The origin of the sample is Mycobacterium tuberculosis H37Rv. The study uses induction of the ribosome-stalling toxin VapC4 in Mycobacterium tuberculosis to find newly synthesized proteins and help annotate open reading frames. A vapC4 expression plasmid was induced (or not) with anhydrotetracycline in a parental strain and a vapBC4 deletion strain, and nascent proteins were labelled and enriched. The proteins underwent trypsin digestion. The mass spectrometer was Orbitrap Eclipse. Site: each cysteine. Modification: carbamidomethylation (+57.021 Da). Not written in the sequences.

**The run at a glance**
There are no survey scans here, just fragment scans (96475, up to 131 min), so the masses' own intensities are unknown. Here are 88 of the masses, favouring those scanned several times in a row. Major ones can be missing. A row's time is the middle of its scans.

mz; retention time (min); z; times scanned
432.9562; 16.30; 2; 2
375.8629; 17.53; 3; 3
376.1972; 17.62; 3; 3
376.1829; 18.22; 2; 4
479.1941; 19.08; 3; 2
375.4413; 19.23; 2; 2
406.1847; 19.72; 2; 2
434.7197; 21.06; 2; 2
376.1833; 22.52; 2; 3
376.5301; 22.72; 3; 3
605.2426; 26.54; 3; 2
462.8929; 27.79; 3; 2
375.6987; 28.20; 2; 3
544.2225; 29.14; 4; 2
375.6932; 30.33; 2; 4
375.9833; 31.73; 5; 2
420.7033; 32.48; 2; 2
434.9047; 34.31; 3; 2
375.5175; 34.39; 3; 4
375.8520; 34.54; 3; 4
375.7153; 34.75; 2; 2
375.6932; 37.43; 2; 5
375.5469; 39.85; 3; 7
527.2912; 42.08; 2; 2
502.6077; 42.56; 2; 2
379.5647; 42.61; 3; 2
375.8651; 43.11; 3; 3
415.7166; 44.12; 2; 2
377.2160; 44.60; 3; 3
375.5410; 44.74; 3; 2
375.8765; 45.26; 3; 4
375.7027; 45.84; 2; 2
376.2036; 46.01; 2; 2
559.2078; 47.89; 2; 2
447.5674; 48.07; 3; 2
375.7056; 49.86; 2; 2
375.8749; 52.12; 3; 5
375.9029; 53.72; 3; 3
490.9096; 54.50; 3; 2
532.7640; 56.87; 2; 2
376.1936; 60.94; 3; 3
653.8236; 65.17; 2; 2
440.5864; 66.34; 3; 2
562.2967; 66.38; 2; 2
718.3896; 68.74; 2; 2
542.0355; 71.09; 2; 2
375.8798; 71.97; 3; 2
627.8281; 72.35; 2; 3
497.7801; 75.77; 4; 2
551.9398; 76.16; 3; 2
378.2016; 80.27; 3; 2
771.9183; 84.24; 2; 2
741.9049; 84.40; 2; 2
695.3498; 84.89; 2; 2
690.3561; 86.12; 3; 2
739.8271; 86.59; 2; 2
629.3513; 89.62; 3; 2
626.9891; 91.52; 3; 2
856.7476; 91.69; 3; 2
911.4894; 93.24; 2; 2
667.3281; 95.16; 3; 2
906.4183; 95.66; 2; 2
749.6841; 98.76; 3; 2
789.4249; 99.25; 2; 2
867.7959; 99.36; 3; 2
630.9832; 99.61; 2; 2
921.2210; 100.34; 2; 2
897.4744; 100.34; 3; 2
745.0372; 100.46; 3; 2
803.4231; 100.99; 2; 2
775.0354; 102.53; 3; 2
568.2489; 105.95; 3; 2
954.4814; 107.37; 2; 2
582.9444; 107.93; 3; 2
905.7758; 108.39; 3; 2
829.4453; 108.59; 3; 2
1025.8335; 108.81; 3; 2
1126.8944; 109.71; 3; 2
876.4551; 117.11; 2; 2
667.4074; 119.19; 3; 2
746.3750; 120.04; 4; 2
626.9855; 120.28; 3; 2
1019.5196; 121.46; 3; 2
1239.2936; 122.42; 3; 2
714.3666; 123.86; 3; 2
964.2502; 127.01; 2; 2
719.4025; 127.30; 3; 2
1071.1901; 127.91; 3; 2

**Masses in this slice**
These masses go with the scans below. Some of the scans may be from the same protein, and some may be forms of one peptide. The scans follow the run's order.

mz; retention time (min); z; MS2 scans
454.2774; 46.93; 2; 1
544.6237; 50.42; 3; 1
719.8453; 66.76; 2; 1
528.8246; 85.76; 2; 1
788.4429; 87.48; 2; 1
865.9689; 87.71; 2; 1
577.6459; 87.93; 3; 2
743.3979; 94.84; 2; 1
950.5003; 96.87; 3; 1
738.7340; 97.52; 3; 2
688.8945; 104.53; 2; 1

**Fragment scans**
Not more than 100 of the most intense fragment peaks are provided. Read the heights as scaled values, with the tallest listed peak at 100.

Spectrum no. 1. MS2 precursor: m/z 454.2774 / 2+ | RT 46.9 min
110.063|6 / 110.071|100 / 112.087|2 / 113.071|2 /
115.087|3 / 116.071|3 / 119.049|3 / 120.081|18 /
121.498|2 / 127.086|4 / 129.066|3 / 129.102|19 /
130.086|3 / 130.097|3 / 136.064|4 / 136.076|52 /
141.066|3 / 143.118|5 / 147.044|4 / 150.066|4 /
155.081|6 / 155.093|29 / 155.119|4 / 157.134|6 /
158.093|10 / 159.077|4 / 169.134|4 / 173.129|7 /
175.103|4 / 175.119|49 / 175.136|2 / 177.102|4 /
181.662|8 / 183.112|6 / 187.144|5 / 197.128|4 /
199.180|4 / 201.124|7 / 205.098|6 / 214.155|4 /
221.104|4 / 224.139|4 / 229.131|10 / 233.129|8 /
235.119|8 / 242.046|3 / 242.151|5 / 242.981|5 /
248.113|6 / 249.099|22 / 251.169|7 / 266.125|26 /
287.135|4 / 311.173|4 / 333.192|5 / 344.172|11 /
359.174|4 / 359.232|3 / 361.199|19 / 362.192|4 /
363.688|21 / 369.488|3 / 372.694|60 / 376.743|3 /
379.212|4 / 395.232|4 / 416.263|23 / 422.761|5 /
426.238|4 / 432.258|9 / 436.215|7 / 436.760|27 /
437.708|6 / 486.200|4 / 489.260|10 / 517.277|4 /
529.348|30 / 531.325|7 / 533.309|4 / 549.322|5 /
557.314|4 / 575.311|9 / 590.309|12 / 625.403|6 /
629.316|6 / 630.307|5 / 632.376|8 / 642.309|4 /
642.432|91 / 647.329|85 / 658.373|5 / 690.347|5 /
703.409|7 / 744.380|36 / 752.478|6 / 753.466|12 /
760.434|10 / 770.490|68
Sequences that fit: {"HQLIGIAR": "near certain"}
Fragment annotation:
175.119,y1
416.263,y4
529.348,y5
642.432,y6
770.490,y7
266.125,b2
379.212,b3
549.322,b5
158.093,y1-NH3
229.131,y2-NH3
625.403,y6-NH3
753.466,y7-NH3
248.113,b2-H2O
249.099,b2-NH3
361.199,b3-H2O
214.155,internal QL-CO
242.151,internal QL
110.071,imm. H
112.087,imm. R-NH3
Likely co-fragmented peptide: FGATVVSAR [z=2] - b2 205.098, y3 333.192, y4 432.258, y5 531.325, y6 632.376, y7 703.409, y8 760.434

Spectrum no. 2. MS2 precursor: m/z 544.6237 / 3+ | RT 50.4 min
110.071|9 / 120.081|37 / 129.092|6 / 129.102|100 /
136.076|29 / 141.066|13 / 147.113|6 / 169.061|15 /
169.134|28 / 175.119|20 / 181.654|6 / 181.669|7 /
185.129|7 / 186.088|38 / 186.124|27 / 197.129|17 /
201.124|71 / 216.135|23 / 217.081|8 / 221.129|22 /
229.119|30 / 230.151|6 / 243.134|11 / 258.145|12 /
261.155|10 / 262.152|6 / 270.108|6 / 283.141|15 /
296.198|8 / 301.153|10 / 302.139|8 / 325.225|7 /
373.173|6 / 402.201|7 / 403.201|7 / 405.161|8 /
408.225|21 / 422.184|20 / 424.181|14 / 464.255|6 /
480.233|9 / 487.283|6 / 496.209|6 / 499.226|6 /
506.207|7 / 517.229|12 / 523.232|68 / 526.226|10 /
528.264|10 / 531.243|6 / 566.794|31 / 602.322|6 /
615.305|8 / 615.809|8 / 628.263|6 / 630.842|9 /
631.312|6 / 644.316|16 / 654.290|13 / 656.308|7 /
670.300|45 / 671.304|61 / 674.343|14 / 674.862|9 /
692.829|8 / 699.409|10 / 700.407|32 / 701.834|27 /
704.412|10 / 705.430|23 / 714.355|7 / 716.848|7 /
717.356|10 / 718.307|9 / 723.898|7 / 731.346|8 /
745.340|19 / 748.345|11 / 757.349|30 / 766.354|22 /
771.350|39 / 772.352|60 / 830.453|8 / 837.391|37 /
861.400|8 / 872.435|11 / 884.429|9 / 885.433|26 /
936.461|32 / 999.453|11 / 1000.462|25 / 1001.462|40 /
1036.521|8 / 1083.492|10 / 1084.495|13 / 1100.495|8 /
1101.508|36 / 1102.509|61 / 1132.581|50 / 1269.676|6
Sequences that fit: {"ANVSKPVVYEHFGGK": "near certain"}
Fragment annotation:
147.113,y1
261.155,y3
408.225,y4
837.391,y7
936.461,y8
1132.581,y10
566.794,y10^2+
630.842,y11^2+
723.898,y13^2+
186.088,b2
129.102,y1-H2O
186.124,y2-H2O
169.061,b2-NH3
110.071,imm. H
120.081,imm. F
136.076,imm. Y
Likely co-fragmented peptide: VEDGKTDITFTCSR [z=3] - y1 175.119, b2 229.119, y2 262.152, y3 422.184, y4 523.232, y5 670.300, b7 745.340, y6 771.350, y7 884.429, y8 999.453

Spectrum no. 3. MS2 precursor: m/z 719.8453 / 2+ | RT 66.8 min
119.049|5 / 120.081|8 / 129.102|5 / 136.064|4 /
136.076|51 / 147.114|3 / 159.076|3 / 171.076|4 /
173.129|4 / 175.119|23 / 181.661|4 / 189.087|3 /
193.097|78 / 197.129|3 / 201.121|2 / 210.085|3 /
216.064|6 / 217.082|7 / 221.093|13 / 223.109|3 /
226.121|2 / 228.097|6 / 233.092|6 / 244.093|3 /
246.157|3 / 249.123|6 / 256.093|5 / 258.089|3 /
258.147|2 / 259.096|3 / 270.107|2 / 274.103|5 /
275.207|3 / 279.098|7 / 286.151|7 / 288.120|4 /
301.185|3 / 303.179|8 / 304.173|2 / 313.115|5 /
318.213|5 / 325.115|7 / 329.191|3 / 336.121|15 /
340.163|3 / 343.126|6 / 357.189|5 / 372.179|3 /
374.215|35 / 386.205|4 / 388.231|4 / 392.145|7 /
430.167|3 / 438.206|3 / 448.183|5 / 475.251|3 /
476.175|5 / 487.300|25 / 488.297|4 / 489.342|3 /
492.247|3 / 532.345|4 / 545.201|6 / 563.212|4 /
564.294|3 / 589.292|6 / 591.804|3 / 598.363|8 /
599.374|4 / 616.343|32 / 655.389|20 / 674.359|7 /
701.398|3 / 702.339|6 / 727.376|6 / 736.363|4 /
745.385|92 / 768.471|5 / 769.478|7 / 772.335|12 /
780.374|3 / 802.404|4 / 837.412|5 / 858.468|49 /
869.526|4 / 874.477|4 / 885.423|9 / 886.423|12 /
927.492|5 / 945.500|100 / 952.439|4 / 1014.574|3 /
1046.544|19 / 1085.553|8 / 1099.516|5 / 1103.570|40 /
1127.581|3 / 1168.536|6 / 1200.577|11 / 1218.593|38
Sequences that fit: {"GYDGTSIEEIAQR": "near certain"}
Fragment annotation:
175.119,y1
303.179,y2
374.215,y3
487.300,y4
616.343,y5
745.385,y6
858.468,y7
945.500,y8
1046.544,y9
1103.570,y10
1218.593,y11
221.093,b2
336.121,b3
286.151,y2-NH3
357.189,y3-NH3
727.376,y6-H2O
927.492,y8-H2O
1085.553,y10-H2O
1200.577,y11-H2O
476.175,b5-H2O
563.212,b6-H2O
193.097,a2
159.076,internal GT
171.076,internal TS-H2O
189.087,internal TS
256.093,internal DGT-H2O
274.103,internal DGT
279.098,internal YD
372.179,internal IEE
136.076,imm. Y
Likely co-fragmented peptide: YEHRADLPCGSTIGPLAAAR [z=3] - y2 246.157, y4 388.231, y7 655.389, y8 768.471, b6 772.335, y9 869.526, b7 885.423

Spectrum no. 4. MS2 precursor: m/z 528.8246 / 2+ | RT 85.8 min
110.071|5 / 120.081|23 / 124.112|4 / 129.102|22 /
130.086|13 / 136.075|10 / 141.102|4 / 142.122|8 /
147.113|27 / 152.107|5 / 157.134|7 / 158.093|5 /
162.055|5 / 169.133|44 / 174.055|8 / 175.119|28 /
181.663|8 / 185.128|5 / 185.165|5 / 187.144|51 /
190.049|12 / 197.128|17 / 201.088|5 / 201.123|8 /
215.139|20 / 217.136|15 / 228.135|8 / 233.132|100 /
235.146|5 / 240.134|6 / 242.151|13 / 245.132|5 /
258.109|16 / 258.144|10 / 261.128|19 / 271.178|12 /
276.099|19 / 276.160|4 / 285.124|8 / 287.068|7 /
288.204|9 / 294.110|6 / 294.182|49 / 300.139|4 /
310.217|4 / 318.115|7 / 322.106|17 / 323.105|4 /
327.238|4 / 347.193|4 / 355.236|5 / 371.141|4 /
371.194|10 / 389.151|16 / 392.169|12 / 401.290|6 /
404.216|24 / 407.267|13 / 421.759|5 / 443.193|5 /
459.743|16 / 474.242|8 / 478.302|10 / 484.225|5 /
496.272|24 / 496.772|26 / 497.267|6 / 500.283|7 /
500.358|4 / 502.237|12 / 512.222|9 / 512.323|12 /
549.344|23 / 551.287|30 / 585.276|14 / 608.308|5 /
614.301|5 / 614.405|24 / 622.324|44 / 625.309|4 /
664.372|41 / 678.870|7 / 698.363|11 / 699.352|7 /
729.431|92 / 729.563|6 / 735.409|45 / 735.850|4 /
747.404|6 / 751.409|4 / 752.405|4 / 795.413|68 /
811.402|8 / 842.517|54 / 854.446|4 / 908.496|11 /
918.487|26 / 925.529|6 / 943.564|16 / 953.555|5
Sequences that fit: {"LTIN(+0.98)NVLLR": "near certain"}
Fragment annotation:
175.119,y1
288.204,y2
401.290,y3
500.358,y4
614.405,y5
729.431,y6
842.517,y7
421.759,y7^2+
943.564,y8
215.139,b2
158.093,y1-NH3
271.178,y2-NH3
197.128,b2-H2O
310.217,b3-H2O
187.144,a2

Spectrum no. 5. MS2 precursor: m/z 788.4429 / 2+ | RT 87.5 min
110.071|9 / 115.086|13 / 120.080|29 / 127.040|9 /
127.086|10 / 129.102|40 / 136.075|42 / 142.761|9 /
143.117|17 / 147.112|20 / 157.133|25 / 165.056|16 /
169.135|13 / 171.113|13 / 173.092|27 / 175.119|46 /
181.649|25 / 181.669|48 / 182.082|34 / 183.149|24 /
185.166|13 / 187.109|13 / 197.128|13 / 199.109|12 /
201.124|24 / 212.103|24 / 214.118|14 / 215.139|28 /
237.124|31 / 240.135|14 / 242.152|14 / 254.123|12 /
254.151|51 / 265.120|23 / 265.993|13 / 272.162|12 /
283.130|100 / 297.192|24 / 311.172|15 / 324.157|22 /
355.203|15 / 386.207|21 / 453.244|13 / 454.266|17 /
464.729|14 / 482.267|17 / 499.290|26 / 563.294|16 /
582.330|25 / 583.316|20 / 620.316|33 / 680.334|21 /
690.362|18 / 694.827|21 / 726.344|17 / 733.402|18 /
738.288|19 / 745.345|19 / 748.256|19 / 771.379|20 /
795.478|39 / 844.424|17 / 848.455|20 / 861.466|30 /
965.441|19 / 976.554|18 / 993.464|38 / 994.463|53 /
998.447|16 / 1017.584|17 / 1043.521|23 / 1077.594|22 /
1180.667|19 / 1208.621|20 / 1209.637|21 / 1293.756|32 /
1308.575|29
Sequences that fit: {"ATVNLTKPIANGLTY": "near certain"}
Fragment annotation:
182.082,y1
283.130,y2
848.455,y8
976.554,y9
1077.594,y10
173.092,b2
272.162,b3
386.207,b4
499.290,b5
1180.667,b12
1293.756,b13
265.120,y2-H2O
733.402,y7-H2O
254.151,b3-H2O
482.267,b5-NH3
582.330,b6-H2O
583.316,b6-NH3
453.244,internal PIANG
136.075,imm. Y

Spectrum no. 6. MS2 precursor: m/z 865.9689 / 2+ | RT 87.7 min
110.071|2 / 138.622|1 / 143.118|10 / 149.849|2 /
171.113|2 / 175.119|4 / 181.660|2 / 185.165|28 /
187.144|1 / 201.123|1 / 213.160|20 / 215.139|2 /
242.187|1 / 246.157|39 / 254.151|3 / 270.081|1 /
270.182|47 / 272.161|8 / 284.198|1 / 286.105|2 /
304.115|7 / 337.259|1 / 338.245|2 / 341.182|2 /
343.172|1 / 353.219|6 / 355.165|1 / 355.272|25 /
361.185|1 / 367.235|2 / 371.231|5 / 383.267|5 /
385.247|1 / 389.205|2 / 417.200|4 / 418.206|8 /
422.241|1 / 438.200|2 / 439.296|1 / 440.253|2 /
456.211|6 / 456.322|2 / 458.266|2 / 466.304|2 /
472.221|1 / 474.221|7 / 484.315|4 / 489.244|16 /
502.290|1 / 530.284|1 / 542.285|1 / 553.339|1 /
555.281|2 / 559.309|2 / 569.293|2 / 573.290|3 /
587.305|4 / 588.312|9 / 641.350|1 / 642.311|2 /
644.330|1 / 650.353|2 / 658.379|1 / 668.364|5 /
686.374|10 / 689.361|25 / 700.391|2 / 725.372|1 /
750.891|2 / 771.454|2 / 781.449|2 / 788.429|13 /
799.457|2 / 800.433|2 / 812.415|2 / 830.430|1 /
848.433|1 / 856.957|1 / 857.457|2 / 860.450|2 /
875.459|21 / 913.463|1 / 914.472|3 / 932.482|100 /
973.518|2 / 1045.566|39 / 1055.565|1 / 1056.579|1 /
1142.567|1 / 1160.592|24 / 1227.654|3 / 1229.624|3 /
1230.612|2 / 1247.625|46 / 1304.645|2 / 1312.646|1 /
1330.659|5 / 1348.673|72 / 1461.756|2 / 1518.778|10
Sequences that fit: {"LVGITSDIGSVTVAGDAR": "near certain"}
Fragment annotation:
175.119,y1
246.157,y2
361.185,y3
418.206,y4
489.244,y5
588.312,y6
689.361,y7
788.429,y8
875.459,y9
932.482,y10
1045.566,y11
1160.592,y12
1247.625,y13
1348.673,y14
1461.756,y15
1518.778,y16
213.160,b2
270.182,b3
383.267,b4
484.315,b5
686.374,b7
799.457,b8
343.172,y3-H2O
472.221,y5-NH3
914.472,y10-H2O
1229.624,y13-H2O
1330.659,y14-H2O
750.891,y16-H2O^2+
466.304,b5-H2O
553.339,b6-H2O
668.364,b7-H2O
781.449,b8-H2O
185.165,a2
242.187,a3
355.272,a4
456.322,a5
658.379,a7
856.957,prec-H2O^2+
857.457,prec-NH3^2+
143.118,internal GI-CO
171.113,internal GI
187.144,internal IT-CO
201.123,internal VT
215.139,internal IT
254.151,internal GIT-H2O
272.161,internal GIT
286.105,internal TSD-H2O
304.115,internal TSD
371.231,internal VGIT
417.200,internal ITSD

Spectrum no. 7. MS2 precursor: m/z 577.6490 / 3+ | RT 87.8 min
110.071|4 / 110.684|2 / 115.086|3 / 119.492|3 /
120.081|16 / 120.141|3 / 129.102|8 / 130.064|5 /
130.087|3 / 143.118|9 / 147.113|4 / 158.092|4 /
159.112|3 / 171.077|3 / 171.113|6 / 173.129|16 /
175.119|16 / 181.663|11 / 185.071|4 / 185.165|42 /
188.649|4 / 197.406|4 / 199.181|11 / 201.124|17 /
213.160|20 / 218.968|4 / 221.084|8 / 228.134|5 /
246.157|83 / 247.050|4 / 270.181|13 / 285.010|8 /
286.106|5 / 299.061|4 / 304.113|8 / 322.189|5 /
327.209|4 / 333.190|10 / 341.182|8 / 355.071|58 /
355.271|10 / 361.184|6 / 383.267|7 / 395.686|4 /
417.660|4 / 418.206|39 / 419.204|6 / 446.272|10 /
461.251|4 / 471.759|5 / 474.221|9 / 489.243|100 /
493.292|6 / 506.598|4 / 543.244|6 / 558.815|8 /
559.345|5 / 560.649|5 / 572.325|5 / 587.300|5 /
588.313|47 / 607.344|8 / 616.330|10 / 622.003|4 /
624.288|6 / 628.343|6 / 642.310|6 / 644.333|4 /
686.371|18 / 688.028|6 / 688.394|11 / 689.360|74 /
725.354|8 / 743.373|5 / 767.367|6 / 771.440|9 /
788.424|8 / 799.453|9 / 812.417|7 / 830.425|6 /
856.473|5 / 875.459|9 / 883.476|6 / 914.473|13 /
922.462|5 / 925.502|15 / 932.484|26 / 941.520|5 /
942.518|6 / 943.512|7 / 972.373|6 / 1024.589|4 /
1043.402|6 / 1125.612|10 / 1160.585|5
The same neutral mass as scan 6, in a different charge state and at about the same time. Recurring here: scan 6's y4, y5, y6, y7, y8, y9, y10 and y12.
Sequences that fit: {"LVGITSDIGSVTVAGDAR": "near certain"}
Fragment annotation:
175.119,y1
246.157,y2
361.184,y3
418.206,y4
489.243,y5
588.313,y6
689.360,y7
788.424,y8
875.459,y9
932.484,y10
1160.585,y12
213.160,b2
270.181,b3
383.267,b4
686.371,b7
799.453,b8
856.473,b9
943.512,b10
158.092,y1-NH3
914.473,y10-H2O
925.502,b10-H2O
1125.612,b12-H2O
185.165,a2
355.271,a4
143.118,internal GI-CO
171.113,internal GI
173.129,internal VT-CO
201.124,internal VT
228.134,internal VAG
286.106,internal TSD-H2O
304.113,internal TSD
Likely co-fragmented peptide: AQDEHDEFAELLASR [z=3] - y3 333.190, y4 446.272, b8 972.373, b9 1043.402

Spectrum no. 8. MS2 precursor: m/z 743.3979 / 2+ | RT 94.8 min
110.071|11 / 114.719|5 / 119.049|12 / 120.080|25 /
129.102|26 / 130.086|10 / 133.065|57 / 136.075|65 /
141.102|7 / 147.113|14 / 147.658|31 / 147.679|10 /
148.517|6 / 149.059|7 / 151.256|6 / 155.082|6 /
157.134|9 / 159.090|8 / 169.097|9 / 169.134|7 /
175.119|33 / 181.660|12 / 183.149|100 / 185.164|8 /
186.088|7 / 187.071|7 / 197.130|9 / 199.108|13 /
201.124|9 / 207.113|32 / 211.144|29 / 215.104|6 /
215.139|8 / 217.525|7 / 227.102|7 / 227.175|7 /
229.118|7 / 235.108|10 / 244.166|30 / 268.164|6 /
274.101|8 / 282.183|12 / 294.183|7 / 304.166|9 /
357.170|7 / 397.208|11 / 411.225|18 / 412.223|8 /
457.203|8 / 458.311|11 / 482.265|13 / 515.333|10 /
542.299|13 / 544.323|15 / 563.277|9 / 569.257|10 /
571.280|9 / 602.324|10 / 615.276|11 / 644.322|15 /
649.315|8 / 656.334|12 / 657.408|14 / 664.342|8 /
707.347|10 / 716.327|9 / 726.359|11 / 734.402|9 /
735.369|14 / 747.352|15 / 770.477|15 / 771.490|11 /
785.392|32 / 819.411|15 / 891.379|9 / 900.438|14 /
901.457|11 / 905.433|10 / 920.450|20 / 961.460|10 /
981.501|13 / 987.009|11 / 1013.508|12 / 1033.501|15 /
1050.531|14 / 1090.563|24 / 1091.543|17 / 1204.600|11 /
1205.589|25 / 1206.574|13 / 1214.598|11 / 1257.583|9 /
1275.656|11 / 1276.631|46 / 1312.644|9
Sequences that fit: {"PIANGLTYNFTFK": "very likely"}
Fragment annotation:
147.113,y1
294.183,y2
542.299,y4
656.334,y5
819.411,y6
920.450,y7
1090.563,y9
1204.600,y10
1275.656,y11
211.144,b2
282.183,b3
1091.543,b10
129.102,y1-H2O
130.086,y1-NH3
183.149,a2
120.080,imm. F
136.075,imm. Y

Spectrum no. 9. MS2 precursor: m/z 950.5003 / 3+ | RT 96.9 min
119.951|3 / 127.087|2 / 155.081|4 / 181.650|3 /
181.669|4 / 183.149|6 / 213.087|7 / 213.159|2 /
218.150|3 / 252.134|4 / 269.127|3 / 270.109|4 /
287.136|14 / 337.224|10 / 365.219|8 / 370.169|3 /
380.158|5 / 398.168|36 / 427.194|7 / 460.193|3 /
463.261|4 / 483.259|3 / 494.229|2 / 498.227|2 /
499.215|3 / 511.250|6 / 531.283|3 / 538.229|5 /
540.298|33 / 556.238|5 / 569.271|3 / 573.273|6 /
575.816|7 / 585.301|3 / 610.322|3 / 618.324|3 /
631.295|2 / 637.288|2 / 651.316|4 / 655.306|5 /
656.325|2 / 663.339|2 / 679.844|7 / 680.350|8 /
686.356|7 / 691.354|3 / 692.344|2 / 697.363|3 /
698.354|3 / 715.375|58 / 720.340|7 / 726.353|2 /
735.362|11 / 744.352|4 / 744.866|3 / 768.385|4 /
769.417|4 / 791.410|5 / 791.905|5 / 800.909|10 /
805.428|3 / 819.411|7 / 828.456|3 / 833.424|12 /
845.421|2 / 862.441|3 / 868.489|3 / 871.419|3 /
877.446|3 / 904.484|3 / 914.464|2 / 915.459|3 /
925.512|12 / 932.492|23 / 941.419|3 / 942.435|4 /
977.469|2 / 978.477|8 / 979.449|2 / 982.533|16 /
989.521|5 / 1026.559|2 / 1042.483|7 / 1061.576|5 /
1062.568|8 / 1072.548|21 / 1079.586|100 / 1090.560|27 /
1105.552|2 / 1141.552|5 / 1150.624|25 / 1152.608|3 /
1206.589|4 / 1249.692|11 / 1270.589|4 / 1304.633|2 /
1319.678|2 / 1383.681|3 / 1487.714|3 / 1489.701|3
Sequences that fit: {"LPASGM(+15.99)LFVGTPDGQIVAPGPLPSNQAAK": "near certain"}
Fragment annotation:
218.150,y2
618.324,y6
715.375,y7
828.456,y8
925.512,y9
463.261,y9^2+
982.533,y10
1079.586,y11
540.298,y11^2+
1150.624,y12
575.816,y12^2+
1249.692,y13
573.273,b6
686.356,b7
833.424,b8
932.492,b9
989.521,b10
1090.560,b11
1487.714,b15
697.363,y7-H2O
698.354,y7-NH3
483.259,y10-NH3^2+
1061.576,y11-H2O
1062.568,y11-NH3
868.489,b9-CH4SO
1026.559,b11-CH4SO
1072.548,b11-H2O
183.149,a2
805.428,a8
127.087,internal PG-CO
155.081,internal PG
213.087,internal PD
213.159,internal IV
252.134,internal PGP
270.109,internal PDG
365.219,internal PGPL
398.168,internal PDGQ
427.194,internal PSNQ
511.250,internal PDGQI
569.271,internal PSNQAA
610.322,internal PDGQIV
Likely co-fragmented peptide: SAAGCALEVTWTQFGM(+15.99)R [z=2] - b4 287.136, y8 1042.483, y9 1141.552, y10 1270.589, y11 1383.681

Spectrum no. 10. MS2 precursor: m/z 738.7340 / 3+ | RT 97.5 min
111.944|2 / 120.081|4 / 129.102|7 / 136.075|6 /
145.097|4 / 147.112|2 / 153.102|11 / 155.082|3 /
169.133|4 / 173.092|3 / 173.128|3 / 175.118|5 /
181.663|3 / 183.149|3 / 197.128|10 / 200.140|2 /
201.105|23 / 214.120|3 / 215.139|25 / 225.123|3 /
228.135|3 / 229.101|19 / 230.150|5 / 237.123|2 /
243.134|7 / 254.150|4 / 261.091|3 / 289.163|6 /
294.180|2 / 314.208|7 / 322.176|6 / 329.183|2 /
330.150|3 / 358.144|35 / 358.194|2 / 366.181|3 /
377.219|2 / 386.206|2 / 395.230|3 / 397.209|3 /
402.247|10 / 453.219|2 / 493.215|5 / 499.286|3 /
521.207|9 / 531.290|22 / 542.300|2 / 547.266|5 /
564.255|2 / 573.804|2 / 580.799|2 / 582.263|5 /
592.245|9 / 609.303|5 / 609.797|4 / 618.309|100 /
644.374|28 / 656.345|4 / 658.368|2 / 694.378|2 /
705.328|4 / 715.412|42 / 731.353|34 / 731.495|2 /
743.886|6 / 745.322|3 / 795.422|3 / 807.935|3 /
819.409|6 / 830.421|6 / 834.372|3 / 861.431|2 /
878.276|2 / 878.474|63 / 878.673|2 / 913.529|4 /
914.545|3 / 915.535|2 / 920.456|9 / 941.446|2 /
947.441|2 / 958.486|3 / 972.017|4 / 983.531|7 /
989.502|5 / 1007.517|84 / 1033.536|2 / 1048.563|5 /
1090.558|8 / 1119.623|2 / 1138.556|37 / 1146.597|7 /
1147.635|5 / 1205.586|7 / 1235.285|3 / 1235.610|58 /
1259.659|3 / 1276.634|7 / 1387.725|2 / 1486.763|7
Relative to scan 5, this peptide measures about 638.31 Da heavier. Recurring here: scan 5's b2, b4 and b5. Shifted by that mass: scan 5's y8 to 1486.763 (y13 here).
Sequences that fit: {"ATVNLTKPIAN(+0.98)GLTYNFTFK": "very likely"}
Fragment annotation:
147.112,y1
294.180,y2
395.230,y3
542.300,y4
656.345,y5
819.409,y6
920.456,y7
1033.536,y8
1090.558,y9
1205.586,y10
1276.634,y11
1486.763,y13
743.886,y13^2+
807.935,y14^2+
972.017,y17^2+
173.092,b2
386.206,b4
499.286,b5
129.102,y1-H2O
377.219,y3-H2O
155.082,b2-H2O
254.150,b3-H2O
145.097,a2
120.081,imm. F
136.075,imm. Y

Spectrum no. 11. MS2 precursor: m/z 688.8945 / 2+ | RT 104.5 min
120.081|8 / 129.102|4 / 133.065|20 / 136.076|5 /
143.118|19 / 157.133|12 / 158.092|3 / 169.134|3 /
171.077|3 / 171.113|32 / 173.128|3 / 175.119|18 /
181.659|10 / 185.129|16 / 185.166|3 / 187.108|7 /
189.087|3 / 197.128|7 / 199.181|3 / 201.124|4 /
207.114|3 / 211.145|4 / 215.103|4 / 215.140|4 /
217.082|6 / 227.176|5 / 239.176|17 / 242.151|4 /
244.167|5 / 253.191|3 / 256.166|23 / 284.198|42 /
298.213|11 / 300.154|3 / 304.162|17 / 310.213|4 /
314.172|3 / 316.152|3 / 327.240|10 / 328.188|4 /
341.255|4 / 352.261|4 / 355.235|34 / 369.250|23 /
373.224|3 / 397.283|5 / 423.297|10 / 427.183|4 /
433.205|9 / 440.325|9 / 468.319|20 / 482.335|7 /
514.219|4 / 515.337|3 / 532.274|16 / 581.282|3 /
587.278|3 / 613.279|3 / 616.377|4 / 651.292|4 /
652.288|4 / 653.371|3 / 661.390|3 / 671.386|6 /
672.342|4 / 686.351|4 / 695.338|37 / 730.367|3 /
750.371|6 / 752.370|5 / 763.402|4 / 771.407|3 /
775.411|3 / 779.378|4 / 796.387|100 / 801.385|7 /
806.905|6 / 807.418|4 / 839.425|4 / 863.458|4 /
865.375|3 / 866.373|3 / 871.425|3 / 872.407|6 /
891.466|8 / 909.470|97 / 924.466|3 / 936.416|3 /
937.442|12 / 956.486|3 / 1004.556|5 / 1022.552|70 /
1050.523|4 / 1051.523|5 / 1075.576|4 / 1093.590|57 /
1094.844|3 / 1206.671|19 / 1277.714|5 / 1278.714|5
Sequences that fit: {"VALALLTYVEER": "near certain"}
Fragment annotation:
175.119,y1
304.162,y2
433.205,y3
532.274,y4
695.338,y5
796.387,y6
909.470,y7
1022.552,y8
1093.590,y9
1206.671,y10
1277.714,y11
171.113,b2
284.198,b3
355.235,b4
468.319,b5
158.092,y1-NH3
891.466,y7-H2O
1075.576,y9-H2O
143.118,a2
327.240,a4
440.325,a5
157.133,internal AL-CO
185.129,internal AL
197.128,internal LT-H2O
199.181,internal LL-CO
215.140,internal LT
227.176,internal LL
256.166,internal ALA
298.213,internal LAL
369.250,internal ALAL
136.076,imm. Y
1278.714,y11 isotope

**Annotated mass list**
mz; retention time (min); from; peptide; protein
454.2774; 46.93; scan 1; HQLIGIAR; icaR
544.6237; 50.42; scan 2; ANVSKPVVYEHFGGK; icaR
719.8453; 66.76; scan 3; GYDGTSIEEIAQR; icaR
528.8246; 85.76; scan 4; LTIN(+0.98)NVLLR; lpqE
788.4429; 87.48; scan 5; ATVNLTKPIANGLTY; lpqE
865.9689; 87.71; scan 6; LVGITSDIGSVTVAGDAR; lpqE
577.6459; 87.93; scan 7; LVGITSDIGSVTVAGDAR; lpqE
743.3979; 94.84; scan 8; PIANGLTYNFTFK; lpqE
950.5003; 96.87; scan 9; LPASGM(+15.99)LFVGTPDGQIVAPGPLPSNQAAK; lpqE
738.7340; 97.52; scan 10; ATVNLTKPIAN(+0.98)GLTYNFTFK; lpqE
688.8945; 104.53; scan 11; VALALLTYVEER; icaR

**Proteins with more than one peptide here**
- Scans 1, 2, 3 and 11: 4 peptides of TetR family transcriptional regulator (icaR, A0A0T9CT32). These scans cover residues 30-37, 44-71 and 106-117 of its 219 residues.
- Scans 4, 5, 6, 7, 8, 9 and 10: 6 peptides of Putative lipoprotein LpqE (lpqE, P9WK63). These scans cover residues 50-58 and 94-160 of its 182 residues.